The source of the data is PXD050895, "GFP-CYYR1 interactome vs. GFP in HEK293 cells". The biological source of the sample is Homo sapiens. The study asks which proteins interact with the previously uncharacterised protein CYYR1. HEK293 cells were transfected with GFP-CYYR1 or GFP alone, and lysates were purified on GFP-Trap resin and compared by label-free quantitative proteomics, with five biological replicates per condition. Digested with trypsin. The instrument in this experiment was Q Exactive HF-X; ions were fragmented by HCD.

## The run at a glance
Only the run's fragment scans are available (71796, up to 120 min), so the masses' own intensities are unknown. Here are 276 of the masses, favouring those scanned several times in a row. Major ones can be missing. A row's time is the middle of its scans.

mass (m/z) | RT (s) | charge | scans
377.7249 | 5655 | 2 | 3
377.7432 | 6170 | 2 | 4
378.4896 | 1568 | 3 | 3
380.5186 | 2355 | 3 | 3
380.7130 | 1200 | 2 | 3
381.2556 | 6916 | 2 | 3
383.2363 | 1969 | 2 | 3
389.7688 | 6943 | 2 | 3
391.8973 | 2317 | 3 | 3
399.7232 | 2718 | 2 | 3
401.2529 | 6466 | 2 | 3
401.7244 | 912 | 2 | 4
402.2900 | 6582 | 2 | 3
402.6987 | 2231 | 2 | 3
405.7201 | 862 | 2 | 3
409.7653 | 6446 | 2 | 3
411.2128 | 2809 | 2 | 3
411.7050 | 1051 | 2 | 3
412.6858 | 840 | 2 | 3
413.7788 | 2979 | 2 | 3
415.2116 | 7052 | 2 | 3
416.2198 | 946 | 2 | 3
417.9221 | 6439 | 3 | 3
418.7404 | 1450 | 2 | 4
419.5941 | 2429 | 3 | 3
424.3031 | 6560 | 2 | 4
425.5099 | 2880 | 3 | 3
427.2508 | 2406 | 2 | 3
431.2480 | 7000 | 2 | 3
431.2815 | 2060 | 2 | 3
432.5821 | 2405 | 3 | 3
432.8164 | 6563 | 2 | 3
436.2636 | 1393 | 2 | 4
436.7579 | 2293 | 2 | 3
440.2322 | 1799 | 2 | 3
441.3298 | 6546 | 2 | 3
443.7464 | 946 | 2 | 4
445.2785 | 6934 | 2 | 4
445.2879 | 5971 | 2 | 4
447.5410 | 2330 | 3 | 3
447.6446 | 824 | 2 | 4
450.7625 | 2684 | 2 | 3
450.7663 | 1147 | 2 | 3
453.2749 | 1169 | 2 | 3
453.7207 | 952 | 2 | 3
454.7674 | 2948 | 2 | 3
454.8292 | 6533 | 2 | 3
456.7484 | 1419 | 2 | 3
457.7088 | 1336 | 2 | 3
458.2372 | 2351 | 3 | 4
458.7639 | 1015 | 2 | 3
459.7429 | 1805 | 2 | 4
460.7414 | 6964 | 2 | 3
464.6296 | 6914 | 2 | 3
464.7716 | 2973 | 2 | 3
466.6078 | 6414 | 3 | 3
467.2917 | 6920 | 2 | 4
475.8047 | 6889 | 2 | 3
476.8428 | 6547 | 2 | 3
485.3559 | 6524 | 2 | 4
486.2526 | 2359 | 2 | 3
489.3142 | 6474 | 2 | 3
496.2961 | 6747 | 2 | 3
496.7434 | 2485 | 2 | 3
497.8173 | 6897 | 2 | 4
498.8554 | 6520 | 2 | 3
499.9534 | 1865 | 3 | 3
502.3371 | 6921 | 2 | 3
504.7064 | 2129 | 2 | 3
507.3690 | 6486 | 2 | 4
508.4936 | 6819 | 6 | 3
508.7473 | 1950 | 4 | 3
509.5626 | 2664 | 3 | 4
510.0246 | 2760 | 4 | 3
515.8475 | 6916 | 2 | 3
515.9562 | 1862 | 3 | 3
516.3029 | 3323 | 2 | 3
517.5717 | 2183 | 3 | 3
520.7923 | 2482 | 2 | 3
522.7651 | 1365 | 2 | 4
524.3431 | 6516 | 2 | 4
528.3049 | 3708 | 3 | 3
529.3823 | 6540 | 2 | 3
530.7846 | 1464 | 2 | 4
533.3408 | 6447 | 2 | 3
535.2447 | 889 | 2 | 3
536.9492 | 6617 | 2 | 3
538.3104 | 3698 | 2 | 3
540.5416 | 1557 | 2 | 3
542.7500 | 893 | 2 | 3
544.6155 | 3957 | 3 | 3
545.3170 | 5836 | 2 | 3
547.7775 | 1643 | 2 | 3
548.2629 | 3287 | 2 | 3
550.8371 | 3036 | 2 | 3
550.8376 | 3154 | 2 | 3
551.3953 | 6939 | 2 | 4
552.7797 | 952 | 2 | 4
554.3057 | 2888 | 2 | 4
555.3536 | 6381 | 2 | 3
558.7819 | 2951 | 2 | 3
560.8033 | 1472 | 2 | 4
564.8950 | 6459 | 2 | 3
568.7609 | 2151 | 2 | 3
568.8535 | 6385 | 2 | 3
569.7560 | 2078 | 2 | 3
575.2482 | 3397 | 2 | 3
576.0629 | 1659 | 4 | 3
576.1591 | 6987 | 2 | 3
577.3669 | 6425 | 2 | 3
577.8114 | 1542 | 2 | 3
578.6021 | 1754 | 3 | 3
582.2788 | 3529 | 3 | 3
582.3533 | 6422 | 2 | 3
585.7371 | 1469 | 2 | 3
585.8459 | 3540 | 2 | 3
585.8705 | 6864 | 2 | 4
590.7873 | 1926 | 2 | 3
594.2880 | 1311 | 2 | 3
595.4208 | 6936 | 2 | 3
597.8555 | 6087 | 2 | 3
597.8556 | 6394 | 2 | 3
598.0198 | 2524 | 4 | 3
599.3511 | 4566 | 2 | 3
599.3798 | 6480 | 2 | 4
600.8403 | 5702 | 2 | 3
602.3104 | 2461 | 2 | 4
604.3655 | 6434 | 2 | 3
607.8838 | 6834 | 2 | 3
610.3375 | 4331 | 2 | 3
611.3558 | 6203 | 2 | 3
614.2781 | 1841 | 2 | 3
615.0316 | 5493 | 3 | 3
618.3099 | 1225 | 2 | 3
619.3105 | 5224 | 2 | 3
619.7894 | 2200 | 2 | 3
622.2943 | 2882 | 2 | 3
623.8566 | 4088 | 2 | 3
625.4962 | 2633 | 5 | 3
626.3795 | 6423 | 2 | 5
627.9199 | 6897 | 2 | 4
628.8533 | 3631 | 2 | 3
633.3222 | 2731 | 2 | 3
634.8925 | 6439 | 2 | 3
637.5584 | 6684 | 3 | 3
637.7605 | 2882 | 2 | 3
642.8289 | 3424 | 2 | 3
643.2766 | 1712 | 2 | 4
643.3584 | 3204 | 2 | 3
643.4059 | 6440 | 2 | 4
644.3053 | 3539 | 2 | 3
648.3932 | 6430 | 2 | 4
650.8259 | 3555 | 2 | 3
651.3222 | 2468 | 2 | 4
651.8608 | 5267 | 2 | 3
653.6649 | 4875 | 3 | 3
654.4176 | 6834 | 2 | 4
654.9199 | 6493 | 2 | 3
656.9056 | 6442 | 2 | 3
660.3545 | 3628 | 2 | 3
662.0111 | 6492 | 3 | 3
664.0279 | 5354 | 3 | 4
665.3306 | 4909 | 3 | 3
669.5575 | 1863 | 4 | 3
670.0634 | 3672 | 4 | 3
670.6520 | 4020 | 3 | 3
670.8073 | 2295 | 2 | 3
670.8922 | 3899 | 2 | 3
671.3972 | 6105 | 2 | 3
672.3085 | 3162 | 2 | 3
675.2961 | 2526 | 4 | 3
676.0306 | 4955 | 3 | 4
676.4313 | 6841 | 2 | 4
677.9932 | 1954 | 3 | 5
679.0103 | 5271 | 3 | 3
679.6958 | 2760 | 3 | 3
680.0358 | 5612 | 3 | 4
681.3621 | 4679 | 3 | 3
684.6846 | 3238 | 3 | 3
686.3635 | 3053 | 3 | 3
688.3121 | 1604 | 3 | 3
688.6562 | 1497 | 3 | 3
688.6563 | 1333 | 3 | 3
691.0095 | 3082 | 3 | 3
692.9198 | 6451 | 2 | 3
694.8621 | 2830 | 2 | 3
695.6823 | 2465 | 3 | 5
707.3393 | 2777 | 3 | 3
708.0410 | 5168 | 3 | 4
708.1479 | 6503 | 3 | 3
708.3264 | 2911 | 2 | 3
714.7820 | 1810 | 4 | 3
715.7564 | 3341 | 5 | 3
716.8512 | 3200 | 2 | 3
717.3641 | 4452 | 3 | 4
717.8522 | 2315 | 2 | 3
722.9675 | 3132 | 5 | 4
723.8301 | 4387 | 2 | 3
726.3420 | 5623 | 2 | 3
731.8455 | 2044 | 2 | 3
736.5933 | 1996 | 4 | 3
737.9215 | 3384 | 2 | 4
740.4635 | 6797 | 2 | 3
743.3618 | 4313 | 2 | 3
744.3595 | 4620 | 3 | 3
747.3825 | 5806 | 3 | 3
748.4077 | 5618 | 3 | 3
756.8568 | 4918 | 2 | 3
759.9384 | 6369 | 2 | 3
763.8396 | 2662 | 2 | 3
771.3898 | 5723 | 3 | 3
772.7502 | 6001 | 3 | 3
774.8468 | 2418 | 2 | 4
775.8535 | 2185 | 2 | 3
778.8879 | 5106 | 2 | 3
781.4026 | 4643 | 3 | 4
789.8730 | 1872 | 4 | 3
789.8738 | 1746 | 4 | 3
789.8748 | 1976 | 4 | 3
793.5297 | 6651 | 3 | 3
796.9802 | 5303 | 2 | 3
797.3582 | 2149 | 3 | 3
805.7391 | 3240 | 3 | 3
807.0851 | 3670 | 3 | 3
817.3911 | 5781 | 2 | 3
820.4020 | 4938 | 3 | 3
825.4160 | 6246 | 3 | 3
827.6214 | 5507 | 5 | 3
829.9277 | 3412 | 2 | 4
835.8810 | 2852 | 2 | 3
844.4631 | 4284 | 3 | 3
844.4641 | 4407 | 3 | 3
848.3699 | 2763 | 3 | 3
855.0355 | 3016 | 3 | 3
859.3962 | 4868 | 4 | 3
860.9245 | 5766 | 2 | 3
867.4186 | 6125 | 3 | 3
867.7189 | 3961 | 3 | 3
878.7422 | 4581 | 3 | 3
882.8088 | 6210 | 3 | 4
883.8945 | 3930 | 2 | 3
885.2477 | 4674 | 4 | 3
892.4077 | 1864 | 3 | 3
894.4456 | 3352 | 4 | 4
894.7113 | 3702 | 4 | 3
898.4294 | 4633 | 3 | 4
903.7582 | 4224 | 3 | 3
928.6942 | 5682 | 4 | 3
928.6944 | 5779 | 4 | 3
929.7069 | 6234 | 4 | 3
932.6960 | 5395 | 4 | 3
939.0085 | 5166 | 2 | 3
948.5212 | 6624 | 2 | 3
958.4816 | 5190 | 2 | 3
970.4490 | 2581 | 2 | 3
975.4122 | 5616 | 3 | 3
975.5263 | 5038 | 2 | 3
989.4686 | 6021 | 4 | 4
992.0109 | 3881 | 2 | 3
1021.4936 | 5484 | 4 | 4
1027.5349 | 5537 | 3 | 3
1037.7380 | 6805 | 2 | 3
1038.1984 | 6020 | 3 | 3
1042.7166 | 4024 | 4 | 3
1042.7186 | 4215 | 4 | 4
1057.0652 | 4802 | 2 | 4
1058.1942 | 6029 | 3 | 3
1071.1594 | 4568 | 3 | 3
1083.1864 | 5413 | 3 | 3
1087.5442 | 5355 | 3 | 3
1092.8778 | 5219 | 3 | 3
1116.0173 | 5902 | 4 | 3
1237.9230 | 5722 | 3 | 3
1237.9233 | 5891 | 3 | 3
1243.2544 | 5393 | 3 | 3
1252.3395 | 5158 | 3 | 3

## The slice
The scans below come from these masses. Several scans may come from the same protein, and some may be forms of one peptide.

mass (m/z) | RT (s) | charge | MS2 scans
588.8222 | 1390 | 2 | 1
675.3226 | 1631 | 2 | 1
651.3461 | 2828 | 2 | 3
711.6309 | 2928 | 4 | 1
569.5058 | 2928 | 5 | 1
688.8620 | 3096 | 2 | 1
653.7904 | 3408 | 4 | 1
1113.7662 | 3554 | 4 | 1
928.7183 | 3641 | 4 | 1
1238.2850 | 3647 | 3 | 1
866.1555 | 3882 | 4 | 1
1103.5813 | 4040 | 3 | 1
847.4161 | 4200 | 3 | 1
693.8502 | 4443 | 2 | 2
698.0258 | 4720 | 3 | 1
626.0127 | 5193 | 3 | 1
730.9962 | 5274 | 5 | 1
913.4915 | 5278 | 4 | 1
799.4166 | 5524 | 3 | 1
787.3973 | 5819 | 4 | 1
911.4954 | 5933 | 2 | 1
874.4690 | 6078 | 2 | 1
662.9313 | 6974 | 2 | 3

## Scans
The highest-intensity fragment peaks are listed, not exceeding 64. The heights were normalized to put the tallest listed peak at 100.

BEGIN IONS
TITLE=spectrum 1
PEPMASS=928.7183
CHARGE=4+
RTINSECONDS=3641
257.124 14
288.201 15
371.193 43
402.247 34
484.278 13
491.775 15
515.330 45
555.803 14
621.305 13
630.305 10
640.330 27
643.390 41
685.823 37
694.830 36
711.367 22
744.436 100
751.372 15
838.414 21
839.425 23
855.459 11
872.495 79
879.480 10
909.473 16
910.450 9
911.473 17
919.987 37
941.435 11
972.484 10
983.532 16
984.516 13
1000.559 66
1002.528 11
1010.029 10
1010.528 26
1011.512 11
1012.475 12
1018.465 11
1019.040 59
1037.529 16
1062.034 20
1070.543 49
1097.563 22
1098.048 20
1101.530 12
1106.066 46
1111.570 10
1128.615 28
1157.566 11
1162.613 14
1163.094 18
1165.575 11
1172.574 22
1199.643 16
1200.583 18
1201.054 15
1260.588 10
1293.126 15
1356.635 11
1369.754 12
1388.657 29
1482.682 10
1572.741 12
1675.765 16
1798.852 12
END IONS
Fragment annotation: 288.201 = y2 +LR, 402.247 = y3 +N, 515.330 = y4 +L, 643.390 = y5 +Q, 744.436 = y6 +T, 872.495 = y7 +Q, 1000.559 = y8 +Q, 1128.615 = y9 +Q, 1199.643 = y10 +A, 1369.754 = y12 +GL, 919.987 = y16(2+), 1019.040 = y18(2+) +PT, 1070.543 = y19(2+) +C, 1106.066 = y20(2+) +A, 1162.613 = y21(2+) +L, 1157.566 = y32(3+), 371.193 = b3 +LQE, 484.278 = b4 +L, 972.484 = b9, 1101.530 = b10 +E, 1172.574 = b11 +A, 630.305 = b12(2+) +S, 1388.657 = b13 +E, 694.830 = b13(2+), 751.372 = b14(2+) +L, 1675.765 = b16 +AC, 1200.583 = b23(2+), 838.414 = b24(3+) +L, 1356.635 = b26(2+) +AQ, 855.459 = y7-17, 983.532 = y8-17, 491.775 = y8-18(2+), 1111.570 = y9-17, 555.803 = y9-18(2+), 911.473 = y16-17(2+), 1010.029 = y18-18(2+), 1010.528 = y18-17(2+), 1062.034 = y19-17(2+), 1097.563 = y20-17(2+), 640.330 = b6-18, 621.305 = b12-18(2+), 685.823 = b13-18(2+), 257.124 = internal QQ
Candidates, best first:
1. LQELSSKADEASELACPTPKEDGLAQQQTQLNLR | confident, 99%
Protein: Fatty acid synthase (FASN, P49327)

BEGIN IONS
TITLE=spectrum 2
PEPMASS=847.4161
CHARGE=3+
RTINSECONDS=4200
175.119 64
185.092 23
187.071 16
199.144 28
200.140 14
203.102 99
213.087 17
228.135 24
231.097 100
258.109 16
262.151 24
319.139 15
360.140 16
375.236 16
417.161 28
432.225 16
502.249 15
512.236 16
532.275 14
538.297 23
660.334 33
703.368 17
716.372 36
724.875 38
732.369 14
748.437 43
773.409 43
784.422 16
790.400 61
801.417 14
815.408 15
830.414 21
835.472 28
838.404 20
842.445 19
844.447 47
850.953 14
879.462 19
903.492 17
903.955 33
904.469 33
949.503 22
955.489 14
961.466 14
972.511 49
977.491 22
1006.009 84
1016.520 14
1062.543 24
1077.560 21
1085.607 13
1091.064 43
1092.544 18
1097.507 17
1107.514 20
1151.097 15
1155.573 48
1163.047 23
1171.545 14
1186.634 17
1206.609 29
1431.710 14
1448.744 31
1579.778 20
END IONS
Fragment annotation: 175.119 = y1 +R, 262.151 = y2 +S, 375.236 = y3 +I, 538.297 = y4 +Y, 748.437 = y6 +PI, 835.472 = y7 +S, 949.503 = y8 +N, 1077.560 = y9 +Q, 1206.609 = y10 +E, 1448.744 = y13 +GGK, 724.875 = y13(2+), 1579.778 = y14 +M, 790.400 = y14(2+), 903.955 = y16(2+) +NI, 977.491 = y17(2+) +F, 1006.009 = y18(2+) +G, 1062.543 = y19(2+) +L, 1091.064 = y20(2+) +G, 1155.573 = y21(2+) +E, 231.097 = b2 +TE, 360.140 = b3 +E, 417.161 = b4 +G, 961.466 = b9, 1431.710 = y13-17, 716.372 = y13-17(2+), 213.087 = b2-18, 512.236 = b5-18, 203.102 = a2, 185.092 = internal SP, 187.071 = internal EG, 200.140 = internal NI-28, 228.135 = internal NI, 258.109 = internal EQ, 319.139 = internal GFN, 432.225 = internal LGFN
Candidates, best first:
1. TEEGLGFNIMGGKEQNSPIYISR | confident, 99%
Protein: Protein lin-7 homolog C (LIN7C, Q9NUP9)

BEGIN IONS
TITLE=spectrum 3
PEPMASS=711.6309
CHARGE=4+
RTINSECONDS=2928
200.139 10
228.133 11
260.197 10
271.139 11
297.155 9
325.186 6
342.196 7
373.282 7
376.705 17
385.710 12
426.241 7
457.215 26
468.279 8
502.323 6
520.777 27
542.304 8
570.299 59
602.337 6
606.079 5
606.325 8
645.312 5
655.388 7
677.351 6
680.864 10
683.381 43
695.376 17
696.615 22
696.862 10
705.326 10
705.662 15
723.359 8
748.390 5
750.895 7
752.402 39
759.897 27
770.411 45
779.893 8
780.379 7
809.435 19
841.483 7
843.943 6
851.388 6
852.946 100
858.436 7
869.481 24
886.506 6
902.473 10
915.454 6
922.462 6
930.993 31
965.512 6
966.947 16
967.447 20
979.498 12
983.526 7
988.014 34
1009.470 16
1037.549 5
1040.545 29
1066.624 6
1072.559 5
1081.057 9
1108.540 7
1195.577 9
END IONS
Fragment annotation: 260.197 = y2 +LK, 373.282 = y3 +L, 502.323 = y4 +E, 1066.624 = y9, 695.376 = y12(2+) +GEH, 759.897 = y13(2+) +E, 809.435 = y14(2+) +V, 852.946 = y15(2+) +S, 902.473 = y16(2+) +V, 930.993 = y17(2+) +G, 988.014 = y18(2+) +N, 1037.549 = y19(2+) +V, 1081.057 = y20(2+) +S, 457.215 = b4, 570.299 = b5 +L, 683.381 = b6 +L, 342.196 = b6(2+), 770.411 = b7 +S, 385.710 = b7(2+), 869.481 = b8 +V, 983.526 = b9 +N, 1040.545 = b10 +G, 520.777 = b10(2+), 750.895 = y13-18(2+), 843.943 = y15-18(2+), 979.498 = y18-17(2+), 1072.559 = y20-17(2+), 752.402 = b7-18, 376.705 = b7-18(2+), 426.241 = b8-18(2+), 965.512 = b9-18, 542.304 = a5, 655.388 = a6, 841.483 = a8, 200.139 = internal KA, 271.139 = internal VNG
Candidates, best first:
1. RGDQLLSVNGVSVEGEHHEKAVELLK | confident, 99%
Protein: Protein lin-7 homolog C (LIN7C, Q9NUP9) (or a close relative)

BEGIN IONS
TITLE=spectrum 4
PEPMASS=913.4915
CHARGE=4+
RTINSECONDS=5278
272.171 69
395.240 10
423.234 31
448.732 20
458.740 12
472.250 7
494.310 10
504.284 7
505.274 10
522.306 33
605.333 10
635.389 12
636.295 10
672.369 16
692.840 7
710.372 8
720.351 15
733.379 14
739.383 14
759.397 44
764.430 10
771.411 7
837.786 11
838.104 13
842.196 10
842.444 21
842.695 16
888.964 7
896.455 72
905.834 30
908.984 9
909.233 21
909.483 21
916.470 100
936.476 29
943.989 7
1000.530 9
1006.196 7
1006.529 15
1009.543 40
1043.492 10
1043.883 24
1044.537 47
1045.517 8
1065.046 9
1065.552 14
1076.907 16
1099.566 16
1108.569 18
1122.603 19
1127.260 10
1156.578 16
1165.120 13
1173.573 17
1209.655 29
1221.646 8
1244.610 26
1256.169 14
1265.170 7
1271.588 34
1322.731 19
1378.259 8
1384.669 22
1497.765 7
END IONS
Fragment annotation: 272.171 = y2 +PR, 472.250 = y4 +AE, 672.369 = y6 +SL, 759.397 = y7 +S, 896.455 = y8 +H, 448.732 = y8(2+), 1009.543 = y9 +I, 505.274 = y9(2+), 1209.655 = y11 +SI, 605.333 = y11(2+), 1322.731 = y12 +I, 905.834 = y25(3+), 1006.196 = y28(3+) +EGD, 1043.883 = y29(3+) +I, 1076.907 = y30(3+) +V, 1122.603 = y31(3+) +H, 842.196 = y31(4+), 423.234 = b4, 522.306 = b5 +V, 635.389 = b6 +I, 764.430 = b7 +E, 936.476 = b9 +GD, 943.989 = b18(2+), 1000.530 = b19(2+) +L, 1065.046 = b20(2+) +E, 710.372 = b20(3+), 1108.569 = b21(2+) +S, 739.383 = b21(3+), 1165.120 = b22(2+) +I, 1221.646 = b23(2+) +I, 1265.170 = b24(2+) +S, 1378.259 = b26(2+) +II, 1127.260 = b32(3+), 1099.566 = b21-18(2+), 1256.169 = b24-18(2+), 395.240 = a4, 494.310 = a5, 908.984 = parent-18(4+), 909.233 = parent-17(4+), 842.444 = y31(4+) 13C, 842.695 = y31(4+) 13C2, 909.483 = parent-17(4+) 13C, 1006.529 = y28(3+) 13C, 1065.552 = b20(2+) 13C
Candidates, best first:
1. VSVHVIEGDHRTLLEGSGLESIISIIHSSLAEPR | confident, 99%
Protein: Fatty acid synthase (FASN, P49327)

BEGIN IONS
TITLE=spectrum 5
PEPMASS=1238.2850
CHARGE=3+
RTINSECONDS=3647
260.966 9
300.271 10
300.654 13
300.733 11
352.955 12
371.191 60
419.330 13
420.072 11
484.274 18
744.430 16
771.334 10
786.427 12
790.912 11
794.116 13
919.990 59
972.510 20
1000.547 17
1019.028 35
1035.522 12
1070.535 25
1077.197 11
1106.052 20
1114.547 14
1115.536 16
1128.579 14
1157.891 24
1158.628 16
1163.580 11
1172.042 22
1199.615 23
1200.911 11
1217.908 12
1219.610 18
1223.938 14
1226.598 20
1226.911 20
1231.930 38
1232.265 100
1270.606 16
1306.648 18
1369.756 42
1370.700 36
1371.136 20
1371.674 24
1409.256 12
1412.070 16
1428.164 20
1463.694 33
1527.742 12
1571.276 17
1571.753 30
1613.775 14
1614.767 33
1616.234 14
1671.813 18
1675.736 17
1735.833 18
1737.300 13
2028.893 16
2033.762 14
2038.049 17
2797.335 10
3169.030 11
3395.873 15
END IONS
Fragment annotation: 744.430 = y6, 1000.547 = y8 +QQ, 1369.756 = y12, 919.990 = y16(2+), 1019.028 = y18(2+) +PT, 1070.535 = y19(2+) +C, 1106.052 = y20(2+) +A, 1270.606 = y23(2+) +SEL, 1370.700 = y25(2+) +EA, 1428.164 = y26(2+) +D, 1463.694 = y27(2+) +A, 1527.742 = y28(2+) +K, 1571.276 = y29(2+) +S, 1614.767 = y30(2+) +S, 1735.833 = y32(2+) +EL, 371.191 = b3 +LQE, 484.274 = b4 +L, 786.427 = b7 +SSK, 972.510 = b9 +AD, 1114.547 = b21(2+), 1172.042 = b22(2+) +D, 1231.930 = parent-18(3+), 1232.265 = parent-17(3+)
Candidates, best first:
1. LQELSSKADEASELACPTPKEDGLAQQQTQLNLR picked at isotope +1 | probable, 90%
Protein: Fatty acid synthase (FASN, P49327)

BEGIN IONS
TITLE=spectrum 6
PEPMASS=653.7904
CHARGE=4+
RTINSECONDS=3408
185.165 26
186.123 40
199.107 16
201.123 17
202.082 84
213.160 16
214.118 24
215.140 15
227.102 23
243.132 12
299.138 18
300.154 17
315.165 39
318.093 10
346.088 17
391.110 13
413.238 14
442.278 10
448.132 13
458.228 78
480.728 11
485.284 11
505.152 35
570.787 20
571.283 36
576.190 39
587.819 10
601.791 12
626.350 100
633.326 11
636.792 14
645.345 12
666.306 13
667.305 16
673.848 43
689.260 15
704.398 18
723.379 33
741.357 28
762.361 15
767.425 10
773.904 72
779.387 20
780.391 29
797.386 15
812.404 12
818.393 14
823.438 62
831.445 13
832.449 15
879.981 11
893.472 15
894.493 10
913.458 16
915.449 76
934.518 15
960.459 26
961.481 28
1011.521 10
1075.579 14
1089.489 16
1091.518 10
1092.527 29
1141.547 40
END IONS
Fragment annotation: 797.386 = y6, 480.728 = y7(2+) +Y, 1089.489 = y8 +E, 601.791 = y9(2+) +L
Candidates, best first:
1. APKEEADYEDDFLEYDQEHIR | possible, 60%
2. anything else | possible, 40%
Protein: Endoribonuclease Dicer (DICER1, Q9UPY3), if the peptide is right

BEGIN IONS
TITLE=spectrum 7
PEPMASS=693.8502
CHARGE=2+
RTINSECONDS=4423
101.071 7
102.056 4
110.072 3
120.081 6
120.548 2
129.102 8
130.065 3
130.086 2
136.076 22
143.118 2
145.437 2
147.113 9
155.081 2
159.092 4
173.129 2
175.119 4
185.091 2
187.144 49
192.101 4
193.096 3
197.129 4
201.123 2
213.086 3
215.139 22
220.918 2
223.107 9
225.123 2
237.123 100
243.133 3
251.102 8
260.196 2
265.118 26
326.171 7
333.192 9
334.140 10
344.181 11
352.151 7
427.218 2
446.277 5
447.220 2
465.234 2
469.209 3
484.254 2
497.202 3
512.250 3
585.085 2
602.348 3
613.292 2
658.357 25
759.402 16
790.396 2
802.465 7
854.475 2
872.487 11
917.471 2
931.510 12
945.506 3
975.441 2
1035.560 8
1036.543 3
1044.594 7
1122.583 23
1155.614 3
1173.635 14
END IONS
Fragment annotation: 147.113 = y1 +K, 333.192 = y2 +W, 446.277 = y3 +L, 658.357 = y5 +PD, 759.402 = y6 +T, 872.487 = y7 +L, 1035.560 = y8 +Y, 1122.583 = y9 +S, 265.118 = b2 +TY, 352.151 = b3 +S, 129.102 = y1-18, 130.086 = y1-17, 854.475 = y7-18, 334.140 = b3-18, 497.202 = b4-18, 237.123 = a2, 185.091 = internal PD-28, 213.086 = internal PD, 223.107 = internal YS-28, 251.102 = internal YS, 326.171 = internal PDL, 427.218 = internal LTPD, 465.234 = internal SYLT, 512.250 = internal PDLW, 136.076 = immonium Y, 159.092 = immonium W
Candidates, best first:
1. TYSYLTPDLWK | confident, 99%
Protein: Small ribosomal subunit protein uS5 (RPS2, P15880)
Likely also present: TIEIESLNEVLK [z=2] - 215.139 = b2, 260.196 = y2, 344.181 = b3, 602.348 = y5, 802.465 = y7, 931.510 = y8, 1044.594 = y9, 1173.635 = y10

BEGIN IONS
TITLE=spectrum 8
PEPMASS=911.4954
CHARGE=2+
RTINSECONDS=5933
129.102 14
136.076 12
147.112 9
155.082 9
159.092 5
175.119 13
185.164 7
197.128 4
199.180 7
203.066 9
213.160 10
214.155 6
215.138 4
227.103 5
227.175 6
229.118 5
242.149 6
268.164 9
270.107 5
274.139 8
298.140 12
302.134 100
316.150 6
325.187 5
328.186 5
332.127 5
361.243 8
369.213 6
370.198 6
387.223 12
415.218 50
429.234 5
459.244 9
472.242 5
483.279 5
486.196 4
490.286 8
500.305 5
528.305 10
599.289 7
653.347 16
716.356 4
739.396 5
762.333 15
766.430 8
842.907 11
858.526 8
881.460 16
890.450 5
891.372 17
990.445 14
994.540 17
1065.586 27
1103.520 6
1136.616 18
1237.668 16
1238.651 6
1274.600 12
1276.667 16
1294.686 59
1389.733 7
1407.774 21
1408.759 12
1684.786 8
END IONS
Fragment annotation: 147.112 = y1 +K, 361.243 = y3 +TL, 490.286 = y4 +E, 653.347 = y5 +Y, 766.430 = y6 +I, 881.460 = y7 +D, 994.540 = y8 +L, 1065.586 = y9 +A, 1136.616 = y10 +A, 1237.668 = y11 +T, 1294.686 = y12 +G, 1407.774 = y13 +L, 203.066 = b2 +SD, 302.134 = b3 +V, 415.218 = b4 +L, 528.305 = b5 +L, 129.102 = y1-18, 1276.667 = y12-18, 739.396 = b8-18, 274.139 = a3, 387.223 = a4, 500.305 = a5, 185.164 = internal VL-28, 197.128 = internal TL-18, 199.180 = internal LL-28, 213.160 = internal VL, 215.138 = internal TL, 227.175 = internal LL, 229.118 = internal LD, 328.186 = internal DVL, 136.076 = immonium Y
Candidates, best first:
1. SDVLLGTAALDIYETLK | confident, 99%
Protein: E3 ubiquitin-protein ligase Itchy homolog (ITCH, Q96J02)
Likely also present: ICDPGLTAFEPEALGNLVEGMDFHR [z=3] - 175.119 = y1, 332.127 = b3, 459.244 = y3, 762.333 = y6, 891.372 = y7, 990.445 = y8, 1274.600 = y11

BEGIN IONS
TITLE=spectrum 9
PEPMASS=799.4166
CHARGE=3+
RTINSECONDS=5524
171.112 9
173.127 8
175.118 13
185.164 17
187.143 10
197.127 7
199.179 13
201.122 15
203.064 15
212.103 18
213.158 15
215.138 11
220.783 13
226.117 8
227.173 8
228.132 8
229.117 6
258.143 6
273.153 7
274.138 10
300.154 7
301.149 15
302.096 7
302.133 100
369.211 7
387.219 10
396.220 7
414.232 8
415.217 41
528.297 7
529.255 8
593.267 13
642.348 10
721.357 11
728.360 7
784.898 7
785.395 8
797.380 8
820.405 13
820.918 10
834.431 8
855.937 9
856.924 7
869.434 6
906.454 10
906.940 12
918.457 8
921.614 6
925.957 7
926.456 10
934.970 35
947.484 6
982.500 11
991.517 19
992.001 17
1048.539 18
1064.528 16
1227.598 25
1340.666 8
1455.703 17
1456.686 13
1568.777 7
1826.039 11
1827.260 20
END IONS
Against scan 8, the neutral mass is about 574.25 Da heavier. Recurring here: that scan's b2, b3, b4 and b5. Moved by the same mass: that scan's y1 to 721.357 (y6 here), y4 to 1064.528 (y9 here), y5 to 1227.598 (y10 here), y6 to 1340.666 (y11 here), y7 to 1455.703 (y12 here).
Fragment annotation: 593.267 = y5, 721.357 = y6 +K, 834.431 = y7 +L, 1064.528 = y9 +ET, 1227.598 = y10 +Y, 1340.666 = y11 +I, 1455.703 = y12 +D, 728.360 = y12(2+), 1568.777 = y13 +L, 784.898 = y13(2+), 820.405 = y14(2+) +A, 855.937 = y15(2+) +A, 906.454 = y16(2+) +T, 934.970 = y17(2+) +G, 991.517 = y18(2+) +L, 203.064 = b2 +SD, 302.133 = b3 +V, 415.217 = b4 +L, 528.297 = b5 +L, 918.457 = y8-17, 925.957 = y17-18(2+), 926.456 = y17-17(2+), 982.500 = y18-18(2+), 274.138 = a3, 387.219 = a4, 171.112 = internal LG, 185.164 = internal VL-28, 187.143 = internal TL-28, 197.127 = internal TL-18, 199.179 = internal LL-28, 201.122 = internal LD-28, 213.158 = internal VL, 215.138 = internal TL, 227.173 = internal LL, 229.117 = internal LD, 300.154 = internal ALD, 301.149 = internal GTAA, 785.395 = y13(2+) 13C
Candidates, best first:
1. SDVLLGTAALDIYETLKSNNMK | confident, 99%
Protein: E3 ubiquitin-protein ligase Itchy homolog (ITCH, Q96J02)

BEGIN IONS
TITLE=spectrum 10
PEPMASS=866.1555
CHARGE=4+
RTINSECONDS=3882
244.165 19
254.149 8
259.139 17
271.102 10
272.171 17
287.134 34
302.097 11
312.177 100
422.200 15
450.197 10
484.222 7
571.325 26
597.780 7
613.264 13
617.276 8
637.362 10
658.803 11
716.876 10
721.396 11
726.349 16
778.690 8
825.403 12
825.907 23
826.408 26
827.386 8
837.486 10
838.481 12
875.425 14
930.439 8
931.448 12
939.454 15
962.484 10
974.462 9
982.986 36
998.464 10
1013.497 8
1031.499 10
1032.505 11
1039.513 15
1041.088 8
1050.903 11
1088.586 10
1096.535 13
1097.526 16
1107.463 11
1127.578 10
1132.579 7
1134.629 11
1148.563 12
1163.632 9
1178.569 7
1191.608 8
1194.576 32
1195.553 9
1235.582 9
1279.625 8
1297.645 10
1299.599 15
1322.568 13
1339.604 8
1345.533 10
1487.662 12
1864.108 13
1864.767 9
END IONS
Fragment annotation: 312.177 = y2 +HR, 484.222 = y4 +GD, 613.264 = y5 +E, 726.349 = y6 +I, 825.403 = y7 +V, 962.484 = y8 +H, 1148.563 = y10 +SV, 716.876 = y13(2+) +GKV, 825.907 = y15(2+) +CD, 875.425 = y16(2+) +V, 939.454 = y17(2+) +Q, 982.986 = y18(2+) +S, 1039.513 = y19(2+) +L, 1096.535 = y20(2+) +N, 1235.582 = y22(2+) +DY, 1299.599 = y24(2+) +GA, 287.134 = b4, 450.197 = b5 +Y, 1107.463 = b12, 930.439 = y17-18(2+), 974.462 = y18-17(2+), 259.139 = a4, 422.200 = a5, 302.097 = internal GED, 826.408 = y15(2+) 13C
Candidates, best first:
1. TGGAYGEDLGADYNLSQVCDGKVSVHVIEGDHR | confident, 99%
Protein: Fatty acid synthase (FASN, P49327)

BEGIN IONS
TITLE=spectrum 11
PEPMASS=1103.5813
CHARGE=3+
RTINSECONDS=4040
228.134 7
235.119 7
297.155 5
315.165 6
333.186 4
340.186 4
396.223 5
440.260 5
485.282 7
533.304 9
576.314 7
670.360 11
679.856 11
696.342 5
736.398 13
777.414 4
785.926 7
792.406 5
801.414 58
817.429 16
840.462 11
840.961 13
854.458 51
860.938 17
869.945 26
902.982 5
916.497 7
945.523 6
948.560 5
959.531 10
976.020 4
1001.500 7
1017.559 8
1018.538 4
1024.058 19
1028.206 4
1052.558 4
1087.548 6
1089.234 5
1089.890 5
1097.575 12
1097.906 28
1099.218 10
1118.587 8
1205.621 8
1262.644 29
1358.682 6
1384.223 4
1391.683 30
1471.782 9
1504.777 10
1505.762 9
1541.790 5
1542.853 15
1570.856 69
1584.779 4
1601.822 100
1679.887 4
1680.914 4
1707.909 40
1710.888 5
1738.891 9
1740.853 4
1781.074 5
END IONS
Fragment annotation: 333.186 = y3 +ASR, 533.304 = y5 +SL, 670.360 = y6 +H, 817.429 = y7 +F, 916.497 = y8 +V, 1118.587 = y10 +TT, 1205.621 = y11 +S, 1262.644 = y12 +G, 1391.683 = y13 +E, 696.342 = y13(2+), 1504.777 = y14 +I, 1601.822 = y15 +P, 801.414 = y15(2+), 1738.891 = y16 +H, 869.945 = y16(2+), 976.020 = y18(2+) +LV, 1384.223 = y25(2+), 228.134 = b2 +LN, 315.165 = b3 +S, 1001.500 = b9, 679.856 = b12(2+) +PLF, 1471.782 = b13 +L, 736.398 = b13(2+), 1570.856 = b14 +V, 785.926 = b14(2+), 1707.909 = b15 +H, 854.458 = b15(2+), 902.982 = b16(2+) +P, 959.531 = b17(2+) +I, 1024.058 = b18(2+) +E, 1052.558 = b19(2+) +G, 1584.779 = y15-17, 792.406 = y15-18(2+), 860.938 = y16-18(2+), 297.155 = b3-18, 396.223 = b4-18, 777.414 = b14-17(2+), 1542.853 = a14, 1097.575 = parent-18(3+), 1097.906 = parent-17(3+), 235.119 = internal HP, 340.186 = internal PIE
Candidates, best first:
1. LNSVQSSERPLFLVHPIEGSTTVFHSLASR | confident, 99%
Protein: Fatty acid synthase (FASN, P49327)

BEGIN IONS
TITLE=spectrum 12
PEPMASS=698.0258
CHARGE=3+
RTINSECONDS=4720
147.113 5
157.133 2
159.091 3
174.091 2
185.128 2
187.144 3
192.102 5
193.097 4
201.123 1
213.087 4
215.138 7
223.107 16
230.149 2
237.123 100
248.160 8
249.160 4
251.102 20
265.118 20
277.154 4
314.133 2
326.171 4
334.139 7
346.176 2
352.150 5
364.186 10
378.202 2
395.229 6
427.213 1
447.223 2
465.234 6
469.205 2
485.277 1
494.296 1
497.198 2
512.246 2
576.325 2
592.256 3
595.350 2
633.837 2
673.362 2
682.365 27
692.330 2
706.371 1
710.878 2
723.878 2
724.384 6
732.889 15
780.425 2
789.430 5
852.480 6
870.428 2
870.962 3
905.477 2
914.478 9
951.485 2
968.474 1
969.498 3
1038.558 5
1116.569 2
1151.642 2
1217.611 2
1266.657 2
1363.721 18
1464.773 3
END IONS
Against scan 7, this peptide measures about 705.37 Da heavier. Shared peaks include scan 7's b2, b3 and y1. Moved by the same mass: that scan's y2 to 1038.558 (y8 here), y3 to 1151.642 (y9 here), y5 to 1363.721 (y11 here), y6 to 1464.773 (y12 here).
Fragment annotation: 147.113 = y1 +K, 248.160 = y2 +T, 395.229 = y3 +F, 494.296 = y4 +V, 724.384 = y6 +ET, 852.480 = y7 +K, 1038.558 = y8 +W, 1151.642 = y9 +L, 576.325 = y9(2+), 633.837 = y10(2+) +D, 1363.721 = y11 +P, 682.365 = y11(2+), 1464.773 = y12 +T, 732.889 = y12(2+), 789.430 = y13(2+) +L, 870.962 = y14(2+) +Y, 914.478 = y15(2+) +S, 265.118 = b2 +TY, 352.150 = b3 +S, 230.149 = y2-18, 378.202 = y3-17, 706.371 = y6-18, 673.362 = y11-18(2+), 723.878 = y12-18(2+), 780.425 = y13-18(2+), 905.477 = y15-18(2+), 334.139 = b3-18, 497.198 = b4-18, 237.123 = a2, 187.144 = internal LT-28, 201.123 = internal TV, 213.087 = internal PD, 215.138 = internal LT, 223.107 = internal YS-28, 249.160 = internal YL-28, 251.102 = internal YS, 277.154 = internal YL, 314.133 = internal TPD, 326.171 = internal PDL, 346.176 = internal SYL-18, 364.186 = internal SYL, 465.234 = internal SYLT, 512.246 = internal PDLW, 159.091 = immonium W
Candidates, best first:
1. TYSYLTPDLWKETVFTK | confident, 99%
Protein: Small ribosomal subunit protein uS5 (RPS2, P15880)

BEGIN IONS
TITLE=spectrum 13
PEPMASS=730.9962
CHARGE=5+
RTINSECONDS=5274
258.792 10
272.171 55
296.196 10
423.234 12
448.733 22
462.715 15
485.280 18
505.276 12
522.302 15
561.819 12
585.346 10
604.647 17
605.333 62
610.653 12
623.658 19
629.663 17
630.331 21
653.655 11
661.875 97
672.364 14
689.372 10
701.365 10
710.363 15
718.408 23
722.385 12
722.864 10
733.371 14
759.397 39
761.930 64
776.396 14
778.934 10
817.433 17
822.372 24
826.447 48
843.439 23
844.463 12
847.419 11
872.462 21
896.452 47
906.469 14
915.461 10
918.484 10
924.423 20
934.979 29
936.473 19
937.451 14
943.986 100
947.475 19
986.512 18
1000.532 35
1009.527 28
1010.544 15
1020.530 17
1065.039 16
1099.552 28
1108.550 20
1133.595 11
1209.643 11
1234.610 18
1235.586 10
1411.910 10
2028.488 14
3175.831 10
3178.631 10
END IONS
Same neutral mass as scan 4, at another charge and at about the same time. Shared peaks include that scan's y6, y7, y8, y8(2+), y9, y9(2+), y11 and y11(2+).
Fragment annotation: 272.171 = y2 +PR, 585.346 = y5 +LAE, 672.364 = y6 +S, 759.397 = y7 +S, 896.452 = y8 +H, 448.733 = y8(2+), 1009.527 = y9 +I, 505.276 = y9(2+), 561.819 = y10(2+) +I, 1209.643 = y11 +S, 605.333 = y11(2+), 661.875 = y12(2+) +I, 718.408 = y13(2+) +I, 761.930 = y14(2+) +S, 826.447 = y15(2+) +E, 423.234 = b4, 522.302 = b5 +V, 936.473 = b9, 722.385 = b13(2+), 778.934 = b14(2+) +L, 843.439 = b15(2+) +E, 915.461 = b17(2+) +GS, 610.653 = b17(3+), 943.986 = b18(2+) +G, 629.663 = b18(3+), 1000.532 = b19(2+) +L, 1065.039 = b20(2+) +E, 710.363 = b20(3+), 1108.550 = b21(2+) +S, 817.433 = y15-18(2+), 918.484 = b9-18, 906.469 = b17-18(2+), 934.979 = b18-18(2+), 1099.552 = b21-18(2+)
Candidates, best first:
1. VSVHVIEGDHRTLLEGSGLESIISIIHSSLAEPR | confident, 99%
Protein: Fatty acid synthase (FASN, P49327)

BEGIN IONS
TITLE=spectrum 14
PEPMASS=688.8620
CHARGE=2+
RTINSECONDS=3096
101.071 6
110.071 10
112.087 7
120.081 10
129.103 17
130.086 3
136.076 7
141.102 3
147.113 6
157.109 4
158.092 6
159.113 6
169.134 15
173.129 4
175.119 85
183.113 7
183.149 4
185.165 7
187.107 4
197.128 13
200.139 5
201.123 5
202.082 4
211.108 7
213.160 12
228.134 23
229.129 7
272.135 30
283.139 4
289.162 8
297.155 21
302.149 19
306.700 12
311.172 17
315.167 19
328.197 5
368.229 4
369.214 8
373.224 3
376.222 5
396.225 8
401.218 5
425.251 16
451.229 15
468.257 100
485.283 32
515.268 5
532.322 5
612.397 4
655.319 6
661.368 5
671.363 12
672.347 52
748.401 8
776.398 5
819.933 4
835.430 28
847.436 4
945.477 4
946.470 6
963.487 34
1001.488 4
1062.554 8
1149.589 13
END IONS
Against scan 11, this peptide measures about 1932.01 Da lighter. Recurring here: scan 11's b2, b3 and b9.
Fragment annotation: 376.222 = y3 +PLF, 532.322 = y4 +R, 661.368 = y5 +E, 748.401 = y6 +S, 835.430 = y7 +S, 963.487 = y8 +Q, 1062.554 = y9 +V, 1149.589 = y10 +S, 228.134 = b2 +LN, 315.167 = b3 +S, 1001.488 = b9, 945.477 = y8-18, 946.470 = y8-17, 211.108 = b2-17, 297.155 = b3-18, 396.225 = b4-18, 200.139 = a2, 101.071 = immonium Q, 112.087 = immonium R-17, 120.081 = immonium F
Candidates, best first:
1. LNSVQSSERPLF | confident, 99%
Protein: Fatty acid synthase (FASN, P49327)

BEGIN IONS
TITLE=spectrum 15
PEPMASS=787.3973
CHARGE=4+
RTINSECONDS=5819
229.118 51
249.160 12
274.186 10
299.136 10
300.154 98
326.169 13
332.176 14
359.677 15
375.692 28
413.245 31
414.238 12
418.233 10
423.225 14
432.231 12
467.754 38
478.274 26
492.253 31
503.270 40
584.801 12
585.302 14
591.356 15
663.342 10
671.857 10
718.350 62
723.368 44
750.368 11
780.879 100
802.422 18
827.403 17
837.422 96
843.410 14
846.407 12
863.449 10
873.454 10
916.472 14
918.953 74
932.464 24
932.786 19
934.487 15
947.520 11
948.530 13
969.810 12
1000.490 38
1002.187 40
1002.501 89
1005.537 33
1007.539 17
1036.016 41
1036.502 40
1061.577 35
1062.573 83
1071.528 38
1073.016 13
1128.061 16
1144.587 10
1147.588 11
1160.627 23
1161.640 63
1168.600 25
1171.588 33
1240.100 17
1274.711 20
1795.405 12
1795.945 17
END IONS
Fragment annotation: 492.253 = y4, 718.350 = y6 +PE, 359.677 = y6(2+), 846.407 = y7 +Q, 671.857 = y11(2+), 723.368 = y12(2+) +C, 780.879 = y13(2+) +D, 837.422 = y14(2+) +I, 918.953 = y15(2+) +Y, 1000.490 = y16(2+) +Y, 1036.016 = y17(2+) +A, 1071.528 = y18(2+) +A, 1128.061 = y19(2+) +L, 1171.588 = y20(2+) +S, 1240.100 = y21(2+) +H, 969.810 = y25(3+), 1002.187 = y26(3+) +P, 1005.537 = b10, 503.270 = b10(2+), 1147.588 = b12 +AA, 663.342 = y11-17(2+), 229.118 = internal LD, 326.169 = internal PLD
Candidates, best first:
1. AAPLDSIHSLAAYYIDCIRQVQPEGPYR | confident, 99%
Protein: Fatty acid synthase (FASN, P49327)

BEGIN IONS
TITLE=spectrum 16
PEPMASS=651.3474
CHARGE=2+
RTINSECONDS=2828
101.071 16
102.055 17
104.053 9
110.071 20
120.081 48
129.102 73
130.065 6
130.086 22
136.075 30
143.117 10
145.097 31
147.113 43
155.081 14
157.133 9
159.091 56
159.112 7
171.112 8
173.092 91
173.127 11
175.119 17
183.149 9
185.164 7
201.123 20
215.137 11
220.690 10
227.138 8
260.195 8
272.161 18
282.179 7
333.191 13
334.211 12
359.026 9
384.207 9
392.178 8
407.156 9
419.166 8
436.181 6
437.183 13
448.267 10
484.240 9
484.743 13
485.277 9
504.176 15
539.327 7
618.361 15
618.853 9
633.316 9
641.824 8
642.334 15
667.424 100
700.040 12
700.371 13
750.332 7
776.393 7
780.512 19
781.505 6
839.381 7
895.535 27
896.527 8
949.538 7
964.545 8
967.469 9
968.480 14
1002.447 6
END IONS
Fragment annotation: no assignments
Candidates, best first: none found

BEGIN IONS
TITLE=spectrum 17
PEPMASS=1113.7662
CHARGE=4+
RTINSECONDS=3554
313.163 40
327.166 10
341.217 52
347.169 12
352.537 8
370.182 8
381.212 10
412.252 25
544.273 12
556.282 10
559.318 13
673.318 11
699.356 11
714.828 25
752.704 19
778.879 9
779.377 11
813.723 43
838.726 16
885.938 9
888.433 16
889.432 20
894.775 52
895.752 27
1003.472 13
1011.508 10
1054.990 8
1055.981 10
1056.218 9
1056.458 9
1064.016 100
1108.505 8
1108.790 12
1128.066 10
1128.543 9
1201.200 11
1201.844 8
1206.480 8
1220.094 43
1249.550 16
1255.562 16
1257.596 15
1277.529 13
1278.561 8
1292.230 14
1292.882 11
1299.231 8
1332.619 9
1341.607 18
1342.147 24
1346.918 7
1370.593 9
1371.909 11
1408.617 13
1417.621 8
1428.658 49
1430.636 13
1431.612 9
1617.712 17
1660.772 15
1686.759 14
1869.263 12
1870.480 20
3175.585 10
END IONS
Fragment annotation: no assignments
Candidates, best first: none found

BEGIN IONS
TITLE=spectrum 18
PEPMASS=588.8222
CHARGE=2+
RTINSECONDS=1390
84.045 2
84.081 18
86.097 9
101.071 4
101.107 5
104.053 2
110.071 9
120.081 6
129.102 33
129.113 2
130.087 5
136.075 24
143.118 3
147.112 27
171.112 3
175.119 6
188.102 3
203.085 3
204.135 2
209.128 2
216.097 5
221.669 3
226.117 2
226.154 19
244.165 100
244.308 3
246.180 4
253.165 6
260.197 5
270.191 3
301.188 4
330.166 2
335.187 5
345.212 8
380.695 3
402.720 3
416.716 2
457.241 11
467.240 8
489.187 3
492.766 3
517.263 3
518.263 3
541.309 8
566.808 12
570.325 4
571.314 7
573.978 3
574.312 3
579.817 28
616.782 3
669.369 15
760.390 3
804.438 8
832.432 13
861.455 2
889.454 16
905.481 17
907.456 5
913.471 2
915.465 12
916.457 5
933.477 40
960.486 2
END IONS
Fragment annotation: 147.112 = y1 +K, 244.165 = y2 +P, 345.212 = y3 +T, 907.456 = y8, 270.191 = b2 +LR, 541.309 = b5 +AAE, 669.369 = b6 +Q, 335.187 = b6(2+), 832.432 = b7 +Y, 416.716 = b7(2+), 933.477 = b8 +T, 467.240 = b8(2+), 129.102 = y1-18, 130.087 = y1-17, 226.154 = y2-18, 253.165 = b2-17, 915.465 = b8-18, 916.457 = b8-17, 804.438 = a7, 905.481 = a8, 579.817 = parent-18(2+), 84.045 = immonium E-18, 84.081 = immonium K-17, 86.097 = immonium L/I, 101.071 = immonium Q, 101.107 = immonium K, 129.113 = immonium R, 136.075 = immonium Y
Candidates, best first:
1. LRAAEQYTPK | confident, 99%
Protein: Fatty acid synthase (FASN, P49327)

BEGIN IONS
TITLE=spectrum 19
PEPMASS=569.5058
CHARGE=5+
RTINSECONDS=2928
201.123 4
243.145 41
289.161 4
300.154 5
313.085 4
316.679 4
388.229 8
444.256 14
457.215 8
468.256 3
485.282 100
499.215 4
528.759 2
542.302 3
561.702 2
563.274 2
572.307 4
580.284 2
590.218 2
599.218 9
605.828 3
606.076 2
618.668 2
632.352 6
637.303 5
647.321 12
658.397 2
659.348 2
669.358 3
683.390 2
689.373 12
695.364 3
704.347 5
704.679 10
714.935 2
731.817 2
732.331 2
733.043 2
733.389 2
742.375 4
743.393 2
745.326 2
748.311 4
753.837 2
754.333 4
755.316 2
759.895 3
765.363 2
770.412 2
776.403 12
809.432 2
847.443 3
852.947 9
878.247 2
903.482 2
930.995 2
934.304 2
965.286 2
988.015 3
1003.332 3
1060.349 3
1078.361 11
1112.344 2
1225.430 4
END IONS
Same neutral mass as scan 3, at another charge and at about the same time. The peaks in common include scan 3's b4, b6, b7, y13(2+), y14(2+), y15(2+), y17(2+) and y18(2+).
Fragment annotation: 759.895 = y13(2+), 809.432 = y14(2+) +V, 852.947 = y15(2+) +S, 930.995 = y17(2+) +GV, 988.015 = y18(2+) +N, 457.215 = b4, 683.390 = b6 +LL, 770.412 = b7 +S
Candidates, best first:
1. RGDQLLSVNGVSVEGEHHEKAVELLK | probable, 90%
Protein: Protein lin-7 homolog C (LIN7C, Q9NUP9) (or a close relative)

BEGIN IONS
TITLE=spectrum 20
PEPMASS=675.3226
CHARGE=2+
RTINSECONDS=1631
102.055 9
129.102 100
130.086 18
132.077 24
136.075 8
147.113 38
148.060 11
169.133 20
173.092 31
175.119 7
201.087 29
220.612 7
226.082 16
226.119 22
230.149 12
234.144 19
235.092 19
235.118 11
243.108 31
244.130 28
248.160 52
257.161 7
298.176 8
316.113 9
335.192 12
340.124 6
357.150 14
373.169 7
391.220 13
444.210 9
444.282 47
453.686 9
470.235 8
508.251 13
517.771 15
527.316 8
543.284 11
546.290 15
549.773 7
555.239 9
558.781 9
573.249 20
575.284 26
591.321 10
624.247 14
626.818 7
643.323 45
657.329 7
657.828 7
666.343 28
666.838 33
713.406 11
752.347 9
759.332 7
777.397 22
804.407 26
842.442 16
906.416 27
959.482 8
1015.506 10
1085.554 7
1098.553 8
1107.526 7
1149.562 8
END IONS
Fragment annotation: 147.113 = y1 +K, 248.160 = y2 +T, 444.282 = y4 +PV, 591.321 = y5 +M(ox), 777.397 = y6 +W, 517.771 = y8(2+) +KE, 1149.562 = y9 +D, 575.284 = y9(2+), 201.087 = b2 +AE, 316.113 = b3 +D, 444.210 = b4 +K, 573.249 = b5 +E, 759.332 = b6 +W, 453.686 = b7(2+) +M(ox), 129.102 = y1-18, 130.086 = y1-17, 230.149 = y2-18, 527.316 = y5-64, 842.442 = y7-64, 543.284 = y9-64(2+), 555.239 = b5-18, 173.092 = a2, 643.323 = parent-64(2+), 298.176 = internal PVT, 373.169 = internal EDK, 102.055 = immonium E
Candidates, best first:
1. AEDKEWM(ox)PVTK | confident, 99%
Protein: Small ribosomal subunit protein uS5 (RPS2, P15880)

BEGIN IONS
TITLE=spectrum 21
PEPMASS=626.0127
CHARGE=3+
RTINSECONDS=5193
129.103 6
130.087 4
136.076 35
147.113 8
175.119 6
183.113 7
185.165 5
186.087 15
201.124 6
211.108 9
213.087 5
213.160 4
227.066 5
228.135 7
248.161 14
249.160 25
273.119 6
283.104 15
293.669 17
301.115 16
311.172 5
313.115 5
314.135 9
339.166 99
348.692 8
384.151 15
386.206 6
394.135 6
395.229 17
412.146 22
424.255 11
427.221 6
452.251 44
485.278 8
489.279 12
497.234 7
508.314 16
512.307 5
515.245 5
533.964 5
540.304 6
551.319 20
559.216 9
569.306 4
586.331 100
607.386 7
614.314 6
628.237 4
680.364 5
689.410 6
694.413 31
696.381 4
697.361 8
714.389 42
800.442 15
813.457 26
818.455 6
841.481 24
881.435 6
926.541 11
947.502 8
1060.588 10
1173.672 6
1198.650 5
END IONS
Fragment annotation: 147.113 = y1 +K, 689.410 = y6, 818.455 = y7 +E, 947.502 = y8 +E, 1060.588 = y9 +L, 1173.672 = y10 +L, 694.413 = y12(2+) +TL, 800.442 = y14(2+) +PD, 533.964 = y14(3+), 129.103 = y1-18, 130.087 = y1-17, 249.160 = a2, 136.076 = immonium Y
Candidates, best first:
1. YLPDTLLLEECGLLRK | confident, 99%
Protein: Catechol O-methyltransferase (COMT, P21964)

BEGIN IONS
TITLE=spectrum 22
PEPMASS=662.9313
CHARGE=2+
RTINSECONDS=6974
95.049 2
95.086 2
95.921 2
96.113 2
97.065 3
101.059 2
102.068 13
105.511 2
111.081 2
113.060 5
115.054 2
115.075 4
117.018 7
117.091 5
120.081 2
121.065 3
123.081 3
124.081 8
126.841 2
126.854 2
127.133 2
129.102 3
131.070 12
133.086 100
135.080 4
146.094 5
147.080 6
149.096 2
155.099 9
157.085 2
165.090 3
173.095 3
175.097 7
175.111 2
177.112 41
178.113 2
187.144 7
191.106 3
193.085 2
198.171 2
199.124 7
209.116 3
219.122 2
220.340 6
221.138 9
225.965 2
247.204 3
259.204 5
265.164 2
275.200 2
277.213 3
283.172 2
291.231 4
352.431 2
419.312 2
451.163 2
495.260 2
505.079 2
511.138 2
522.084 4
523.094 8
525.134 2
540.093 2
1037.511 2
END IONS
Fragment annotation: no assignments
Candidates, best first: none found

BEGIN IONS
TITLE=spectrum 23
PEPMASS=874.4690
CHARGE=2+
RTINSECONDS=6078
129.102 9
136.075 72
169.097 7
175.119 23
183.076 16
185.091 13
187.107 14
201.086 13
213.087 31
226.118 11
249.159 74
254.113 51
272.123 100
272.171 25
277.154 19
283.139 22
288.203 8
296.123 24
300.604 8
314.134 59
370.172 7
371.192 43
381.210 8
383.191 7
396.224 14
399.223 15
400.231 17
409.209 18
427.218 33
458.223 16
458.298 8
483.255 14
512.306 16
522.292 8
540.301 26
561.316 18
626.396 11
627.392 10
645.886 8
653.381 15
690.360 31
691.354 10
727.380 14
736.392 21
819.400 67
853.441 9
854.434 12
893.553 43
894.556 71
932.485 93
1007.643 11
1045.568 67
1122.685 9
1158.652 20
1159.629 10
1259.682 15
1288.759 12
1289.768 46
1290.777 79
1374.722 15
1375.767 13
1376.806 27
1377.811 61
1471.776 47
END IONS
Relative to scan 21, this peptide measures about 128.09 Da lighter. Moved by the same mass: that scan's y6 to 561.316 (y5 here), y7 to 690.360 (y6 here), y8 to 819.400 (y7 here), y9 to 932.485 (y8 here), y10 to 1045.568 (y9 here).
Fragment annotation: 175.119 = y1 +R, 288.203 = y2 +L, 561.316 = y5 +CGL, 690.360 = y6 +E, 819.400 = y7 +E, 932.485 = y8 +L, 1045.568 = y9 +L, 1158.652 = y10 +L, 1374.722 = y12 +DT, 1471.776 = y13 +P, 736.392 = y13(2+), 277.154 = b2 +YL, 249.159 = a2, 296.123 = internal PDT-18, 314.134 = internal PDT, 427.218 = internal LPDT, 540.301 = internal PDTLL, 653.381 = internal PDTLLL, 136.075 = immonium Y
Candidates, best first:
1. YLPDTLLLEECGLLR | confident, 99%
Protein: Catechol O-methyltransferase (COMT, P21964)

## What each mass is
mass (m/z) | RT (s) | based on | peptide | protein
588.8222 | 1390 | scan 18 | LRAAEQYTPK | FASN
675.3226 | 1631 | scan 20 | AEDKEWM(ox)PVTK | RPS2
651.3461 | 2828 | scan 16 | no label | -
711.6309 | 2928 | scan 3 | RGDQLLSVNGVSVEGEHHEKAVELLK | LIN7C (or a close relative)
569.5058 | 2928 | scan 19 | RGDQLLSVNGVSVEGEHHEKAVELLK | LIN7C (or a close relative)
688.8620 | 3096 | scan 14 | LNSVQSSERPLF | FASN
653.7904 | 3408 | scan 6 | APKEEADYEDDFLEYDQEHIR (uncertain) | DICER1, if the peptide is right
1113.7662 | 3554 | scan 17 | no label | -
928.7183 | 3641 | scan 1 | LQELSSKADEASELACPTPKEDGLAQQQTQLNLR | FASN
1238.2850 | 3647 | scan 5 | LQELSSKADEASELACPTPKEDGLAQQQTQLNLR picked at isotope +1 | FASN
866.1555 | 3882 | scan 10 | TGGAYGEDLGADYNLSQVCDGKVSVHVIEGDHR | FASN
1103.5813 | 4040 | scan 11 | LNSVQSSERPLFLVHPIEGSTTVFHSLASR | FASN
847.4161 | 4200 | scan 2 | TEEGLGFNIMGGKEQNSPIYISR | LIN7C
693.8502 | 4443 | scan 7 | TYSYLTPDLWK | RPS2
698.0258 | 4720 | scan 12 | TYSYLTPDLWKETVFTK | RPS2
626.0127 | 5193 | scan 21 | YLPDTLLLEECGLLRK | COMT
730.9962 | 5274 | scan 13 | VSVHVIEGDHRTLLEGSGLESIISIIHSSLAEPR | FASN
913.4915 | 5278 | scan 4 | VSVHVIEGDHRTLLEGSGLESIISIIHSSLAEPR | FASN
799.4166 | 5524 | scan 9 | SDVLLGTAALDIYETLKSNNMK | ITCH
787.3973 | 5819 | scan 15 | AAPLDSIHSLAAYYIDCIRQVQPEGPYR | FASN
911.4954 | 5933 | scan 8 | SDVLLGTAALDIYETLK | ITCH
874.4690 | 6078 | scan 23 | YLPDTLLLEECGLLR | COMT
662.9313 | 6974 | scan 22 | no label | -

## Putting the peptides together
- Scans 1, 4, 5, 10, 11, 13, 14, 15 and 18: 7 peptides of Fatty acid synthase (FASN, P49327). These scans cover residues 2187-2220, 2234-2263, 2276-2303, 2427-2436 and 2450-2505 of its 2511 residues.
- Scans 2, 3 and 19: 2 peptides of Protein lin-7 homolog C (LIN7C, Q9NUP9). These scans cover residues 99-121 and 136-161 of its 197 residues. 1 of the peptides could also come from a close relative.
- Scans 7, 12 and 20: 3 peptides of Small ribosomal subunit protein uS5 (RPS2, P15880). These scans cover residues 55-65 and 247-263 of its 293 residues.
- Scans 8 and 9: 2 peptides of E3 ubiquitin-protein ligase Itchy homolog (ITCH, Q96J02). These scans cover residues 91-112 of its 903 residues.
- Scans 21 and 23: 2 peptides of Catechol O-methyltransferase (COMT, P21964). These scans cover residues 197-212 of its 271 residues.